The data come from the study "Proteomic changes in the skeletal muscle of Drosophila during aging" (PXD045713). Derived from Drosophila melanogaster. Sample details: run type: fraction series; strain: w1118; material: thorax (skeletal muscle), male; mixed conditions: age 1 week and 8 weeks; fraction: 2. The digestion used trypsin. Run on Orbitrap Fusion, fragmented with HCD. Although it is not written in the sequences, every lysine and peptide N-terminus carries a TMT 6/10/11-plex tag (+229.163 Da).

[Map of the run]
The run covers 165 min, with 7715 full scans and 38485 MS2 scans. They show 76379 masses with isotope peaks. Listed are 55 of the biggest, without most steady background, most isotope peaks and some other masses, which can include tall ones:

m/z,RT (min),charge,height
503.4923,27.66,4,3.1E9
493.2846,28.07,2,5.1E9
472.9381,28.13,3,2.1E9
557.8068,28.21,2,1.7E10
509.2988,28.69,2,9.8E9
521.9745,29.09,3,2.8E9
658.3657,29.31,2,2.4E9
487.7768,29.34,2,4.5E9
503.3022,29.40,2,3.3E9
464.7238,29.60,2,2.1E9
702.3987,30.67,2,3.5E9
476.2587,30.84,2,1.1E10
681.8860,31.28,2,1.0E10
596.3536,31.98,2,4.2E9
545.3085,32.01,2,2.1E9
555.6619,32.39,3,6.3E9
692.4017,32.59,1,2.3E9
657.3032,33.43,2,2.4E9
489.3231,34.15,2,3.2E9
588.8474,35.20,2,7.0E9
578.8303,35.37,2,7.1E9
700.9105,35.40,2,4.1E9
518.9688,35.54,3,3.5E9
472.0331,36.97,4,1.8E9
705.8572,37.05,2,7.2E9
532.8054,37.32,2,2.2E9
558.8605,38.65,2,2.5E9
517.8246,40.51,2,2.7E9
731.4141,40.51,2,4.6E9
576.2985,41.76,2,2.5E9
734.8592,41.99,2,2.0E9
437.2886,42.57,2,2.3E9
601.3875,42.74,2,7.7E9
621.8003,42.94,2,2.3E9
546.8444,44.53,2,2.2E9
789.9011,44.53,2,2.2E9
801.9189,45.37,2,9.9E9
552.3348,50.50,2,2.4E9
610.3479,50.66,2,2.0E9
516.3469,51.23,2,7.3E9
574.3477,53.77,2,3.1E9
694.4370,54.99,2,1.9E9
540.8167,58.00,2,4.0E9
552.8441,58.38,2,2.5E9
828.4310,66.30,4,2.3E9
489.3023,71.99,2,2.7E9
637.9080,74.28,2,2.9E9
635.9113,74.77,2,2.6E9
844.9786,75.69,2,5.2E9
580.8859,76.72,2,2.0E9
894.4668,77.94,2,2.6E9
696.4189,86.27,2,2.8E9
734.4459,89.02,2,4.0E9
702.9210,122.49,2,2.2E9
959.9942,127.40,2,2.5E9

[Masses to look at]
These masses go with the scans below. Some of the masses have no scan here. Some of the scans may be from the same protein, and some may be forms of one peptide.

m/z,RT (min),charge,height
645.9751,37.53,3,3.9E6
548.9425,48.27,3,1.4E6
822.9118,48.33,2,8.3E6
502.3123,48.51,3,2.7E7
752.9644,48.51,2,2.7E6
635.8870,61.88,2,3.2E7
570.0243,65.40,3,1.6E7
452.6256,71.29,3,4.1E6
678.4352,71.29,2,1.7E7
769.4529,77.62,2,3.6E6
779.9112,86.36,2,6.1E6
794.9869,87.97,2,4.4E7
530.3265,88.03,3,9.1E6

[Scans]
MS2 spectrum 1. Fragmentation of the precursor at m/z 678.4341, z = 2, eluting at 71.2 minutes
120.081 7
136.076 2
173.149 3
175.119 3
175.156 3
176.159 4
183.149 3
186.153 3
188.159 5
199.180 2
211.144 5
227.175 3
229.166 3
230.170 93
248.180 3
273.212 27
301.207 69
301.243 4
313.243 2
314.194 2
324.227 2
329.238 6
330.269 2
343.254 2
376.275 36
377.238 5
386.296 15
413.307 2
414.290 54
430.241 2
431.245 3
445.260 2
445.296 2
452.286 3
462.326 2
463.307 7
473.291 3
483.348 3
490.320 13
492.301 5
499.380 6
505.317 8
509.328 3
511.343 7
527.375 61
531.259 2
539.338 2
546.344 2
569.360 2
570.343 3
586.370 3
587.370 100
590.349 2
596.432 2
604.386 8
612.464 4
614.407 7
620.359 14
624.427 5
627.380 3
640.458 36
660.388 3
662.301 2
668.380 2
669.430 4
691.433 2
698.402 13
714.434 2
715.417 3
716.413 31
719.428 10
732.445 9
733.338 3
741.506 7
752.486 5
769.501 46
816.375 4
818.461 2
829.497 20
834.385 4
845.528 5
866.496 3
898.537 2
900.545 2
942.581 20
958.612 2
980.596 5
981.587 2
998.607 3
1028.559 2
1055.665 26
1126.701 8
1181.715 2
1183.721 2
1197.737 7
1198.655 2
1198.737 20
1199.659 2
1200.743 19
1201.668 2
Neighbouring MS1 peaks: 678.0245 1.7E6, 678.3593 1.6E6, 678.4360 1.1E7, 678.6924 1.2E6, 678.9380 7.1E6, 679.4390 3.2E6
Ranked matches:
#1 APLIQVEK (0.90)
Labelled peaks: 230.170 -> whole tag | 301.207 -> b1 | 376.275 -> y1 | 273.212 -> a1 | 1055.665 -> y7 | 732.445 -> y4 | 505.317 -> y2 | 604.386 -> y3 | 511.343 -> b3 | 752.486 -> b5 | 845.528 -> y5 | 624.427 -> b4 | 980.596 -> b7 | 669.430 -> precursor-18^2 | 452.286 -> PLIQ internal | 715.417 -> y4-17 | 483.348 -> a3 | 586.370 -> y3-18 | 596.432 -> a4 | 324.227 -> PLI internal | 958.612 -> y6 | 714.434 -> y4-18

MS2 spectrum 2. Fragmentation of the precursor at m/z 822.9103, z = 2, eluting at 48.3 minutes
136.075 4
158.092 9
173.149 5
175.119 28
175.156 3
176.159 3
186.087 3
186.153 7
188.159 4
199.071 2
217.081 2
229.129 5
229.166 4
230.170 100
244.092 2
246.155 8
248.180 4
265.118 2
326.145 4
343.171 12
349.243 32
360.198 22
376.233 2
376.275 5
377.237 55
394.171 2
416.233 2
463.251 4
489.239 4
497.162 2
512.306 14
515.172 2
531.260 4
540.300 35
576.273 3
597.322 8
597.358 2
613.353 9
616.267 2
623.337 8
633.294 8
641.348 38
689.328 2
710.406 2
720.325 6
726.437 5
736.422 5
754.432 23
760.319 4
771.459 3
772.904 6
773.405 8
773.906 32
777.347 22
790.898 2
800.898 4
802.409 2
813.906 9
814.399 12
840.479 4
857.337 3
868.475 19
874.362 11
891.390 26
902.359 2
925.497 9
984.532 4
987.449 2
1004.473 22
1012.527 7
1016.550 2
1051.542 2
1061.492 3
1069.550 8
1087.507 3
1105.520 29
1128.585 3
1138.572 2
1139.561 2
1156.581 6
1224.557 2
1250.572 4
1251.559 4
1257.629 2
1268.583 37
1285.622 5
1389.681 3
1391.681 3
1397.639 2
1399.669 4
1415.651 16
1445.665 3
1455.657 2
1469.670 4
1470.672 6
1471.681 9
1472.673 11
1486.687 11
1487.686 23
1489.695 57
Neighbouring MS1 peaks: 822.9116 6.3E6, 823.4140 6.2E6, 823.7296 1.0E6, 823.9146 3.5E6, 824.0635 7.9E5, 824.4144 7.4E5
Ranked matches:
#1 FYTLNGSGSENAR (0.99)
Labelled peaks: 230.170 -> whole tag | 377.237 -> b1 | 641.348 -> b3 | 1268.583 -> y12 | 540.300 -> b2 | 349.243 -> a1 | 1105.520 -> y11 | 175.119 -> y1 | 891.390 -> y9 | 754.432 -> b4 | 360.198 -> y3 | 1004.473 -> y10 | 777.347 -> y8 | 868.475 -> b5 | 512.306 -> a2 | 343.171 -> y3-17 | 814.399 -> precursor-17^2 | 874.362 -> y9-17 | 813.906 -> precursor-18^2 | 925.497 -> b6 | 613.353 -> a3 | 158.092 -> y1-17 | 246.155 -> y2 | 623.337 -> b3-18 | 1069.550 -> b8 | 633.294 -> y6 | 1012.527 -> b7 | 1156.581 -> b9 | 720.325 -> y7 | 1285.622 -> b10 | 726.437 -> a4 | 736.422 -> b4-18 | 229.129 -> y2-17 | 1399.669 -> b11 | 840.479 -> a5 | 984.532 -> a7 | 136.075 -> immonium Y | 1251.559 -> y12-17 | 760.319 -> y8-17 | 1250.572 -> y12-18 | 489.239 -> y4 | 1128.585 -> a9 | 186.087 -> NA internal | 576.273 -> y5 | 1087.507 -> y11-18 | 217.081 -> SE internal | 265.118 -> YT internal | 616.267 -> y6-17 | 1257.629 -> a10 | 1051.542 -> b8-18 | 1138.572 -> b9-18 | 244.092 -> EN internal | 199.071 -> SE-18 internal | 1139.561 -> b9-17 | 987.449 -> y10-17

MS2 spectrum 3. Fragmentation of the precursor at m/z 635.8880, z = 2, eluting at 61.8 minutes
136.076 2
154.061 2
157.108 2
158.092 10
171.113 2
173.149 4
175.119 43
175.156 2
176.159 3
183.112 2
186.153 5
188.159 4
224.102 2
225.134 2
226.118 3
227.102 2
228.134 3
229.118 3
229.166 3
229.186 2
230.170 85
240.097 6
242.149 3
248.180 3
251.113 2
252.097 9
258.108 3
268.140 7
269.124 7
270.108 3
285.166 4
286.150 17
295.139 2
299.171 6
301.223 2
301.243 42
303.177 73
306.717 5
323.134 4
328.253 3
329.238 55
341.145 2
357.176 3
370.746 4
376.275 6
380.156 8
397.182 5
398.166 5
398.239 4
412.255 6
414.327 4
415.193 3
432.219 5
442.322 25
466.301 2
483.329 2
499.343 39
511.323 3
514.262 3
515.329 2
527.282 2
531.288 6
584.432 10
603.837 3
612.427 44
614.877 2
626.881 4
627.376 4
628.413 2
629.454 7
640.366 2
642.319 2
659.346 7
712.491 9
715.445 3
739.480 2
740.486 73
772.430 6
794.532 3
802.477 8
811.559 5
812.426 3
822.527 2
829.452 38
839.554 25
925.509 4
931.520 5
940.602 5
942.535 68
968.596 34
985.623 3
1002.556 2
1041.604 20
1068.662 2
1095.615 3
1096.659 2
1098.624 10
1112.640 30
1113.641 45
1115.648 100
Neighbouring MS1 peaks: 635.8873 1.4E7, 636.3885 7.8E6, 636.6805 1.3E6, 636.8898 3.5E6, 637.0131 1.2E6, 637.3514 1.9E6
Ranked matches:
#1 VLGLQVEQR (0.99)
Labelled peaks: 230.170 -> whole tag | 303.177 -> y2 | 740.486 -> b5 | 942.535 -> y8 | 329.238 -> b1 | 612.427 -> b4 | 175.119 -> y1 | 301.243 -> a1 | 499.343 -> b3 | 829.452 -> y7 | 968.596 -> b7 | 839.554 -> b6 | 442.322 -> b2 | 286.150 -> y2-17 | 158.092 -> y1-17 | 584.432 -> a4 | 712.491 -> a5 | 659.346 -> y5 | 772.430 -> y6 | 299.171 -> GLQ internal | 412.255 -> LGLQ internal | 531.288 -> y4 | 240.097 -> EQ-18 internal | 432.219 -> y3 | 940.602 -> a7 | 811.559 -> a6 | 414.327 -> a2 | 627.376 -> precursor-17^2 | 285.166 -> y2-18 | 626.881 -> precursor-18^2 | 398.239 -> GLQV internal | 925.509 -> y8-17 | 415.193 -> y3-17 | 357.176 -> QVE internal | 229.118 -> VE internal | 242.149 -> LQ internal | 514.262 -> y4-17 | 812.426 -> y7-17 | 228.134 -> QV internal | 258.108 -> EQ internal | 642.319 -> y5-17 | 1096.659 -> b8 | 822.527 -> b6-17 | 157.108 -> y1-18 | 171.113 -> LG internal | 1068.662 -> a8

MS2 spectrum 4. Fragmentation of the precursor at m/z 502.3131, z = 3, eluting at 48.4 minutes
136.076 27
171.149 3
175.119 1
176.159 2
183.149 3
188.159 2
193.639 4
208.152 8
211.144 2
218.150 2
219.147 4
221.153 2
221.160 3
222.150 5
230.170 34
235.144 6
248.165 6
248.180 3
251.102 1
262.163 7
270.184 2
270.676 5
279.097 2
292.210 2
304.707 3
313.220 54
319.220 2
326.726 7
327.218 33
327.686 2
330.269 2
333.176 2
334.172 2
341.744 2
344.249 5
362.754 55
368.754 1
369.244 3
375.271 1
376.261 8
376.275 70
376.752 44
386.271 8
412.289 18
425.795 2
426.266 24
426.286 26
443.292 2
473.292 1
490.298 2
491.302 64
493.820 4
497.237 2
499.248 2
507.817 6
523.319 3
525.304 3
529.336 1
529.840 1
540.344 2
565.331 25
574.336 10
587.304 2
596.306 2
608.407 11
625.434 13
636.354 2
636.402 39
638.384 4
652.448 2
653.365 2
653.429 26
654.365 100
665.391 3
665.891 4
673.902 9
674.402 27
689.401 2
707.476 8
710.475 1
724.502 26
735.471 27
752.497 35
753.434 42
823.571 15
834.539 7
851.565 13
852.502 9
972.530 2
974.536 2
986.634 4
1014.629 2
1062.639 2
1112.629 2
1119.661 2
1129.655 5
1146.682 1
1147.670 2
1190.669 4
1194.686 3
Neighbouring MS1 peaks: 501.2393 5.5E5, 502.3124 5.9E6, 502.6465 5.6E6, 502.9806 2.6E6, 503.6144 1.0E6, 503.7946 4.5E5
Ranked matches:
#1 RGPLVVYDK (0.99)
Labelled peaks: 654.365 -> y3 | 376.275 -> y1 | 491.302 -> y2 | 376.752 -> b5^2 | 753.434 -> y4 | 636.402 -> b4-17 | 752.497 -> b5 | 230.170 -> whole tag | 327.218 -> b4^2 | 136.076 -> immonium Y | 735.471 -> b5-17 | 724.502 -> a5 | 426.286 -> b6^2 | 653.429 -> b4 | 565.331 -> b8^2 | 426.266 -> b2-17 | 823.571 -> a6 | 625.434 -> a4 | 851.565 -> b6 | 852.502 -> y5 | 386.271 -> b1 | 262.163 -> b3-17^2 | 834.539 -> b6-17 | 507.817 -> b7^2 | 1129.655 -> b8 | 222.150 -> b2^2 | 270.676 -> b3^2 | 193.639 -> b1^2 | 986.634 -> a7 | 183.149 -> PL-28 internal | 523.319 -> b3-17 | 327.686 -> y3^2 | 1014.629 -> b7 | 211.144 -> PL internal | 443.292 -> b2 | 540.344 -> b3 | 636.354 -> y3-18 | 1119.661 -> y8 | 279.097 -> YD internal | 1062.639 -> y7 | 1112.629 -> b8-17 | 251.102 -> YD-28 internal | 473.292 -> y2-18

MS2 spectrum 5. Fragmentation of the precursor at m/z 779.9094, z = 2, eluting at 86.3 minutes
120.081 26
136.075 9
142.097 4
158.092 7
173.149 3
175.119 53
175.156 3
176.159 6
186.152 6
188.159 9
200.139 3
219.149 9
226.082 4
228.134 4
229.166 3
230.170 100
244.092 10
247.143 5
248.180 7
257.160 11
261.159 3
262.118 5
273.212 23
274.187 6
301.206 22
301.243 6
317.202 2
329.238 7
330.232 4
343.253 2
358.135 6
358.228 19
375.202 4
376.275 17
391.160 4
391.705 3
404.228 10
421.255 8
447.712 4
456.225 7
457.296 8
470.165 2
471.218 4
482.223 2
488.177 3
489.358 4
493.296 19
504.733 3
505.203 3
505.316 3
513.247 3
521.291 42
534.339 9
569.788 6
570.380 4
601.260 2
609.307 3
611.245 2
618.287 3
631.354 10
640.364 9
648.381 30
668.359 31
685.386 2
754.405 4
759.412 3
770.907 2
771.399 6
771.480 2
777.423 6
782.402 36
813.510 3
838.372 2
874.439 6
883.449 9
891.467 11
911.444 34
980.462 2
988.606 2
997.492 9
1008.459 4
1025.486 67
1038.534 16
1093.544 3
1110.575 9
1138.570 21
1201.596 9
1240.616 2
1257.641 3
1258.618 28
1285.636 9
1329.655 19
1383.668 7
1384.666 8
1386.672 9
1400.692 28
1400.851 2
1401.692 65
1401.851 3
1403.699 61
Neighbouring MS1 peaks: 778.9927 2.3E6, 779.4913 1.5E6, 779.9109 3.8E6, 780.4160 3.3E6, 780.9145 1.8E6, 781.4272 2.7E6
Ranked matches:
#1 AGYFNENLFVR (0.90)
Labelled peaks: 230.170 -> whole tag | 1025.486 -> b7 | 175.119 -> y1 | 521.291 -> b3 | 782.402 -> b5 | 911.444 -> b6 | 668.359 -> b4 | 648.381 -> y5 | 1258.618 -> y10 | 120.081 -> immonium F | 273.212 -> a1 | 301.206 -> b1 | 1138.570 -> b8 | 493.296 -> a3 | 358.228 -> b2 | 1038.534 -> y8 | 257.160 -> y2-17 | 891.467 -> y7 | 244.092 -> NE internal | 404.228 -> y3-17 | 631.354 -> y5-17 | 640.364 -> a4 | 219.149 -> FV-28 internal | 1285.636 -> b9 | 534.339 -> y4 | 1110.575 -> a8 | 883.449 -> a6 | 136.075 -> immonium Y | 1201.596 -> y9 | 997.492 -> a7 | 421.255 -> y3 | 158.092 -> y1-17 | 274.187 -> y2 | 874.439 -> y7-17 | 771.399 -> precursor-17^2 | 358.135 -> NEN internal | 777.423 -> y6 | 262.118 -> FN internal | 247.143 -> FV internal | 226.082 -> NE-18 internal | 754.405 -> a5 | 1008.459 -> b7-17 | 375.202 -> NLF internal | 391.160 -> FNE internal | 330.232 -> a2 | 471.218 -> NENL internal | 228.134 -> NL internal | 1257.641 -> a9 | 261.159 -> LF internal | 200.139 -> NL-28 internal | 759.412 -> y6-18 | 505.203 -> FNEN internal | 770.907 -> precursor-18^2 | 1240.616 -> y10-18

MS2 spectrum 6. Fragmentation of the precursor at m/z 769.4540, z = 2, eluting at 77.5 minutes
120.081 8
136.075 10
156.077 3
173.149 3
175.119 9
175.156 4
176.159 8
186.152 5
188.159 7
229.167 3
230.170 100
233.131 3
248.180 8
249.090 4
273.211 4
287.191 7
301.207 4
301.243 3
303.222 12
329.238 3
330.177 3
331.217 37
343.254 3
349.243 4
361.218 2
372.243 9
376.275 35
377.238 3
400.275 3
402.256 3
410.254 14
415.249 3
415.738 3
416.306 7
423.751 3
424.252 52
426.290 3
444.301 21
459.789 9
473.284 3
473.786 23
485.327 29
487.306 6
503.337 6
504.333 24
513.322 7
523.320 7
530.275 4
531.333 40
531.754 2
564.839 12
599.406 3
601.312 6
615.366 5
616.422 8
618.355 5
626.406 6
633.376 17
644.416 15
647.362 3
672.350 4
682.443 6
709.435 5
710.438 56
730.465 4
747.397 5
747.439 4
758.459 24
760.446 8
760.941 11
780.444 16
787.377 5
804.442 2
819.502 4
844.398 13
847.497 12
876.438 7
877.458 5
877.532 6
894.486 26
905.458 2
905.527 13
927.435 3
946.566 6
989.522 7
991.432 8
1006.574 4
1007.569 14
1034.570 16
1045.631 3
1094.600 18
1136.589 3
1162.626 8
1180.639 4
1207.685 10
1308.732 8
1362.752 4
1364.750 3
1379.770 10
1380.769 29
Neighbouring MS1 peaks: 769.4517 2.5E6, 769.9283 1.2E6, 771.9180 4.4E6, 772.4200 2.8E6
Ranked matches:
#1 TLSINFEQK (0.99)
Labelled peaks: 230.170 -> whole tag | 531.333 -> b3 | 331.217 -> b1 | 376.275 -> y1 | 894.486 -> y5 | 504.333 -> y2 | 758.459 -> b5 | 444.301 -> b2 | 1094.600 -> y7 | 633.376 -> y3 | 780.444 -> y4 | 1034.570 -> b7 | 644.416 -> b4 | 1007.569 -> y6 | 905.527 -> b6 | 303.222 -> a1 | 760.941 -> precursor-17^2 | 1207.685 -> y8 | 760.446 -> precursor-18^2 | 616.422 -> a4 | 1162.626 -> b8 | 120.081 -> immonium F | 416.306 -> a2 | 513.322 -> b3-18 | 626.406 -> b4-18 | 503.337 -> a3 | 487.306 -> y2-17 | 877.532 -> a6 | 877.458 -> y5-17 | 615.366 -> y3-18 | 1006.574 -> a7 | 730.465 -> a5 | 426.290 -> b2-18

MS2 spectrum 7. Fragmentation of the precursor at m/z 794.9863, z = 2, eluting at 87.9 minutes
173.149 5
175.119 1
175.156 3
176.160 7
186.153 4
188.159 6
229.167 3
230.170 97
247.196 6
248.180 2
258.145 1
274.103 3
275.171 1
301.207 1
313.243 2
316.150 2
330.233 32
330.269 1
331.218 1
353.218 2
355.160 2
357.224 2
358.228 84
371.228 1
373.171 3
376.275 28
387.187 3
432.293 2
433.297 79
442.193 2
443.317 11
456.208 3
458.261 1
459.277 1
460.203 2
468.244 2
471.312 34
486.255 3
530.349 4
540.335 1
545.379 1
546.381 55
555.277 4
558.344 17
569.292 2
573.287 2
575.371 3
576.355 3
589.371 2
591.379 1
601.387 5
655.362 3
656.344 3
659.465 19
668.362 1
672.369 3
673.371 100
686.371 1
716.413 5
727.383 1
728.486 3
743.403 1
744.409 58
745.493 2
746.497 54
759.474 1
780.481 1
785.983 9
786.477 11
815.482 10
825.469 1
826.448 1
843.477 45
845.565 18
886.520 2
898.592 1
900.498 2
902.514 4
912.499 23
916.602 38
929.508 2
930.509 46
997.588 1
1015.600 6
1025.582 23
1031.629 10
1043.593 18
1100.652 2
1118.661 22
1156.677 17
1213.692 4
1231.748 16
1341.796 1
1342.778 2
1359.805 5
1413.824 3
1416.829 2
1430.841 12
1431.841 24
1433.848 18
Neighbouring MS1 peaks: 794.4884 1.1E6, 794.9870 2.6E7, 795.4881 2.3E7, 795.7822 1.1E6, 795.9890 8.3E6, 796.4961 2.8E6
Ranked matches:
#1 QLSDAVSIIGK (0.99)
Labelled peaks: 673.371 -> b4 | 230.170 -> whole tag | 358.228 -> b1 | 433.297 -> y2 | 744.409 -> b5 | 546.381 -> y3 | 746.497 -> y5 | 930.509 -> b7 | 843.477 -> b6 | 916.602 -> y7 | 471.312 -> b2 | 330.233 -> a1 | 376.275 -> y1 | 912.499 -> b7-18 | 1025.582 -> b8-18 | 1118.661 -> y9 | 659.465 -> y4 | 845.565 -> y6 | 1043.593 -> b8 | 558.344 -> b3 | 1156.677 -> b9 | 1231.748 -> y10 | 443.317 -> a2 | 786.477 -> precursor-17^2 | 1031.629 -> y8 | 815.482 -> a6 | 785.983 -> precursor-18^2 | 1015.600 -> a8 | 716.413 -> a5 | 902.514 -> a7 | 530.349 -> a3 | 1213.692 -> b10 | 373.171 -> SDAV internal | 387.187 -> LSDA internal | 274.103 -> SDA internal | 655.362 -> b4-18 | 728.486 -> y5-18 | 656.344 -> b4-17 | 316.150 -> LSD internal | 1100.652 -> y9-18 | 727.383 -> b5-17 | 258.145 -> AVS internal | 540.335 -> b3-18 | 825.469 -> b6-18 | 826.448 -> b6-17 | 371.228 -> AVSI internal | 898.592 -> y7-18

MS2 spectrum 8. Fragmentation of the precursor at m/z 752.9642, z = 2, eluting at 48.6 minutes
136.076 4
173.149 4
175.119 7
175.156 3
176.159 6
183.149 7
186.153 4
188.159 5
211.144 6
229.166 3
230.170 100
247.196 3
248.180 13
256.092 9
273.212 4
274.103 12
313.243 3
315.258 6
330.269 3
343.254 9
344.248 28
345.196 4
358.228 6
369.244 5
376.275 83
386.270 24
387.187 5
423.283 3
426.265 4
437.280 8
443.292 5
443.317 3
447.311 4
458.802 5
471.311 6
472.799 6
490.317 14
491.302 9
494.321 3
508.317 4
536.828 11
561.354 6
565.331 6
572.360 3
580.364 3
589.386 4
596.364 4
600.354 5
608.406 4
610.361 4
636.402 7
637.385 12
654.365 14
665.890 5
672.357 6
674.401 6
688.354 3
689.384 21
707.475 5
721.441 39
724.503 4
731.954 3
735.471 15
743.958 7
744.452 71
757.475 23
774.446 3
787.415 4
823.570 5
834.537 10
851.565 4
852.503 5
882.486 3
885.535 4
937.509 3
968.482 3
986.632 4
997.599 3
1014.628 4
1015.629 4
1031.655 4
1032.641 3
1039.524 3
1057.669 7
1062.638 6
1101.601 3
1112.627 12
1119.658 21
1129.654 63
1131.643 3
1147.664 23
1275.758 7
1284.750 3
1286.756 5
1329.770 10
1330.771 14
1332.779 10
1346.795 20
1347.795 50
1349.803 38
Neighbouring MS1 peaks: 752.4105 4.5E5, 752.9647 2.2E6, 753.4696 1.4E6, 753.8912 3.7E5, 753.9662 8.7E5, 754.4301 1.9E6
The same neutral mass as scan 4, in a different charge state and at about the same time. The peaks in common include scan 4's b8, b8^2, y1, y2, y3, y5, y7 and y8.
Ranked matches:
#1 RGPLVVYDK (0.98)
Labelled peaks: 230.170 -> whole tag | 376.275 -> y1 | 744.452 -> precursor-17^2 | 1129.654 -> b8 | 386.270 -> b1 | 1119.658 -> y8 | 735.471 -> b5-17 | 654.365 -> y3 | 1112.627 -> b8-17 | 834.537 -> b6-17 | 491.302 -> y2 | 743.958 -> precursor-18^2 | 636.402 -> b4-17 | 565.331 -> b8^2 | 1062.638 -> y7 | 443.292 -> b2 | 852.503 -> y5 | 823.570 -> a6 | 851.565 -> b6 | 136.076 -> immonium Y | 1015.629 -> b7 M+1 | 1014.628 -> b7 | 426.265 -> b2-17 | 986.632 -> a7 | 997.599 -> b7-17

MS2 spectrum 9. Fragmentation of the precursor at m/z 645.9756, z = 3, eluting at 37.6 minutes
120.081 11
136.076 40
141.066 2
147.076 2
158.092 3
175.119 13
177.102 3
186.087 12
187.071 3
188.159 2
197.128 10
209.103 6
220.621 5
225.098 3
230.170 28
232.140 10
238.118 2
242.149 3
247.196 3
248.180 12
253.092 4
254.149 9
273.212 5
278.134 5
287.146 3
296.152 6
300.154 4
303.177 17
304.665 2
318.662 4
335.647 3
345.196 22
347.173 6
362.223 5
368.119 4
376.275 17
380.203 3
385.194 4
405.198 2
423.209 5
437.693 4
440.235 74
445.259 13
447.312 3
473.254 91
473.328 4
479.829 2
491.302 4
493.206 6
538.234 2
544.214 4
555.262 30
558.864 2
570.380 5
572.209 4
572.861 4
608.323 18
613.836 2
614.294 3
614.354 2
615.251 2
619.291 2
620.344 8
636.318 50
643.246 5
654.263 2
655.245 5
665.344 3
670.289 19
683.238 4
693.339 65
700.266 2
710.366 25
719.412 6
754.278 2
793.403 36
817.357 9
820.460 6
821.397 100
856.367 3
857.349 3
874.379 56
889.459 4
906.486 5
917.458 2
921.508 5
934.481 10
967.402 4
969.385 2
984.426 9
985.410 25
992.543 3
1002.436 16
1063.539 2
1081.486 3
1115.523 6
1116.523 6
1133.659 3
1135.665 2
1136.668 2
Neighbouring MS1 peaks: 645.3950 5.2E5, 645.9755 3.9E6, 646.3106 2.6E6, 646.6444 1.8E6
Ranked matches:
#1 DQYGQIQGFDDHAGR (0.99)
Labelled peaks: 821.397 -> b5 | 473.254 -> b2 | 440.235 -> y4 | 693.339 -> b4 | 874.379 -> y8 | 636.318 -> b3 | 136.076 -> immonium Y | 793.403 -> a5 | 555.262 -> y5 | 230.170 -> whole tag | 985.410 -> y9-17 | 345.196 -> b1 | 670.289 -> y6 | 608.323 -> a3 | 303.177 -> y3 | 1002.436 -> y9 | 445.259 -> a2 | 175.119 -> y1 | 186.087 -> GQ internal | 120.081 -> immonium F | 934.481 -> b6 | 232.140 -> y2 | 817.357 -> y7 | 984.426 -> y9-18 | 493.206 -> y9-17^2 | 209.103 -> HA internal | 1116.523 -> y10 M+1 | 1115.523 -> y10 | 906.486 -> a6 | 220.621 -> y4^2 | 423.209 -> y4-17 | 278.134 -> y5^2 | 253.092 -> DH internal | 437.693 -> y8^2 | 368.119 -> DDH internal | 158.092 -> y1-17 | 665.344 -> a4 | 242.149 -> QI internal | 856.367 -> y8-18 | 335.647 -> y6^2 | 857.349 -> y8-17 | 225.098 -> DH-28 internal | 619.291 -> b3-17 | 538.234 -> y5-17 | 917.458 -> b6-17

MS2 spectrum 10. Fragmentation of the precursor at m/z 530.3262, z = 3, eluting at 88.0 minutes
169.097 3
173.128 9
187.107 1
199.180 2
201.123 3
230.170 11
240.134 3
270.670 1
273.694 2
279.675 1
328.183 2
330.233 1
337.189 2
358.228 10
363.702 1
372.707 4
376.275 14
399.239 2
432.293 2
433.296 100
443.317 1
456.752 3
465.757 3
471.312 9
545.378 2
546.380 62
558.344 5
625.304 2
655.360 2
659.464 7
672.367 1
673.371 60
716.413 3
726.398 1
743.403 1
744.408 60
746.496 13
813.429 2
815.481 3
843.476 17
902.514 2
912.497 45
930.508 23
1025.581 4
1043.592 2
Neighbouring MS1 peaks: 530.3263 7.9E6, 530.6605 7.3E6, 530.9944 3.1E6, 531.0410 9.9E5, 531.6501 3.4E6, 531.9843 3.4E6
The same neutral mass as scan 7, in a different charge state and at about the same time. Recurring here: that scan's b6, b7, b8, y1, y2, y3, y4 and y5.
Ranked matches:
#1 QLSDAVSIIGK (0.99)
Labelled peaks: 433.296 -> y2 | 546.380 -> y3 | 673.371 -> b4 | 744.408 -> b5 | 912.497 -> b7-18 | 930.508 -> b7 | 843.476 -> b6 | 376.275 -> y1 | 746.496 -> y5 | 230.170 -> whole tag | 358.228 -> b1 | 471.312 -> b2 | 173.128 -> LS-28 internal | 659.464 -> y4 | 558.344 -> b3 | 1025.581 -> b8-18 | 716.413 -> a5 | 815.481 -> a6 | 201.123 -> LS internal | 169.097 -> VS-18 internal | 902.514 -> a7 | 1043.592 -> b8 | 655.360 -> b4-18 | 273.694 -> y3^2 | 726.398 -> b5-18 | 187.107 -> VS internal | 330.233 -> y4^2 | 443.317 -> a2

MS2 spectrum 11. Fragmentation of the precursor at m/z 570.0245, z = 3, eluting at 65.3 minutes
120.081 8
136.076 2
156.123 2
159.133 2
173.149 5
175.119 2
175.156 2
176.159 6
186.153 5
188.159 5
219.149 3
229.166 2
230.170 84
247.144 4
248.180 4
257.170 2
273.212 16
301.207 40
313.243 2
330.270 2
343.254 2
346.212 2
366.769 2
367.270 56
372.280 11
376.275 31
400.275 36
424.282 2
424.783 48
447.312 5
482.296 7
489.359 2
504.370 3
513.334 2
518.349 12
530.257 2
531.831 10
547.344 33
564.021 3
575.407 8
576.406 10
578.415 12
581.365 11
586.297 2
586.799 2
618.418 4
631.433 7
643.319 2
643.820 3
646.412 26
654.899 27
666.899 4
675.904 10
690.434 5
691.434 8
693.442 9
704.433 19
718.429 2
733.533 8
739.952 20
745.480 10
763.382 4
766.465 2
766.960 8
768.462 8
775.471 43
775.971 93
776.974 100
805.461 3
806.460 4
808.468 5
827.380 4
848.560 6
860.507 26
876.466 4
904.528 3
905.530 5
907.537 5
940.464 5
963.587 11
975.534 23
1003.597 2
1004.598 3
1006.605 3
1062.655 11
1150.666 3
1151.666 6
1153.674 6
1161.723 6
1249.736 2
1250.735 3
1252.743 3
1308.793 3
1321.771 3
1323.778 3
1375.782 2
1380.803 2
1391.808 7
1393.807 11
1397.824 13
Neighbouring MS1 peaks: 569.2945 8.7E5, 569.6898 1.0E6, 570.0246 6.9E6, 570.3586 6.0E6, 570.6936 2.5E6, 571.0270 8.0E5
Ranked matches:
#1 AVFVVDDKK (0.99)
Labelled peaks: 230.170 -> whole tag | 367.270 -> y2^2 | 424.783 -> y3^2 | 301.207 -> b1 | 400.275 -> b2 | 547.344 -> b3 | 376.275 -> y1 | 654.899 -> y7^2 | 646.412 -> b4 | 860.507 -> b6 | 975.534 -> b7 | 704.433 -> y8^2 | 273.212 -> a1 | 963.587 -> y4 | 581.365 -> y6^2 | 372.280 -> a2 | 1062.655 -> y5 | 531.831 -> y5^2 | 745.480 -> b5 | 733.533 -> y2 | 120.081 -> immonium F | 482.296 -> y4^2 | 848.560 -> y3 | 1161.723 -> y6 | 247.144 -> VF internal | 618.418 -> a4 | 666.899 -> b8^2 | 219.149 -> VF-28 internal | 564.021 -> precursor-18^3 | 1308.793 -> y7 | 346.212 -> VFV internal

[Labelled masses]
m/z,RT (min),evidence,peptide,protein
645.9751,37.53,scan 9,DQYGQIQGFDDHAGR,Gpkow
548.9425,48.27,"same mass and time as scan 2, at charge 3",FYTLNGSGSENAR,Ndg
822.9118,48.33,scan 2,FYTLNGSGSENAR,Ndg
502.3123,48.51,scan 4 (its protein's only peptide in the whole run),RGPLVVYDK,RpL4 (rests on one peptide)
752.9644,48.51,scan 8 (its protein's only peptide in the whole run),RGPLVVYDK,RpL4 (rests on one peptide)
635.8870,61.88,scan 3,VLGLQVEQR,Ndg
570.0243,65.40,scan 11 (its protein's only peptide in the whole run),AVFVVDDKK,1-Cys peroxiredoxin (H0RNE1) (rests on one peptide)
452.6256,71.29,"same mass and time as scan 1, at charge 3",APLIQVEK,-
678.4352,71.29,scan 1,APLIQVEK,-
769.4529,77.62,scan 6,TLSINFEQK,Cse1
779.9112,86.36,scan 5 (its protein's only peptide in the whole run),AGYFNENLFVR,Gyf (rests on one peptide)
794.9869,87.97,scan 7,QLSDAVSIIGK,Cse1
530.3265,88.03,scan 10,QLSDAVSIIGK,Cse1

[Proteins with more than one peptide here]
- Scans 2 and 3: 2 peptides of Nidogen (Ndg, A1Z877). These scans cover residues 227-239 and 487-495 of its 1350 residues.
- Scans 6, 7 and 10: 2 peptides of Exportin-2 (Cse1, Q9XZU1). These scans cover residues 113-123 and 395-403 of its 975 residues.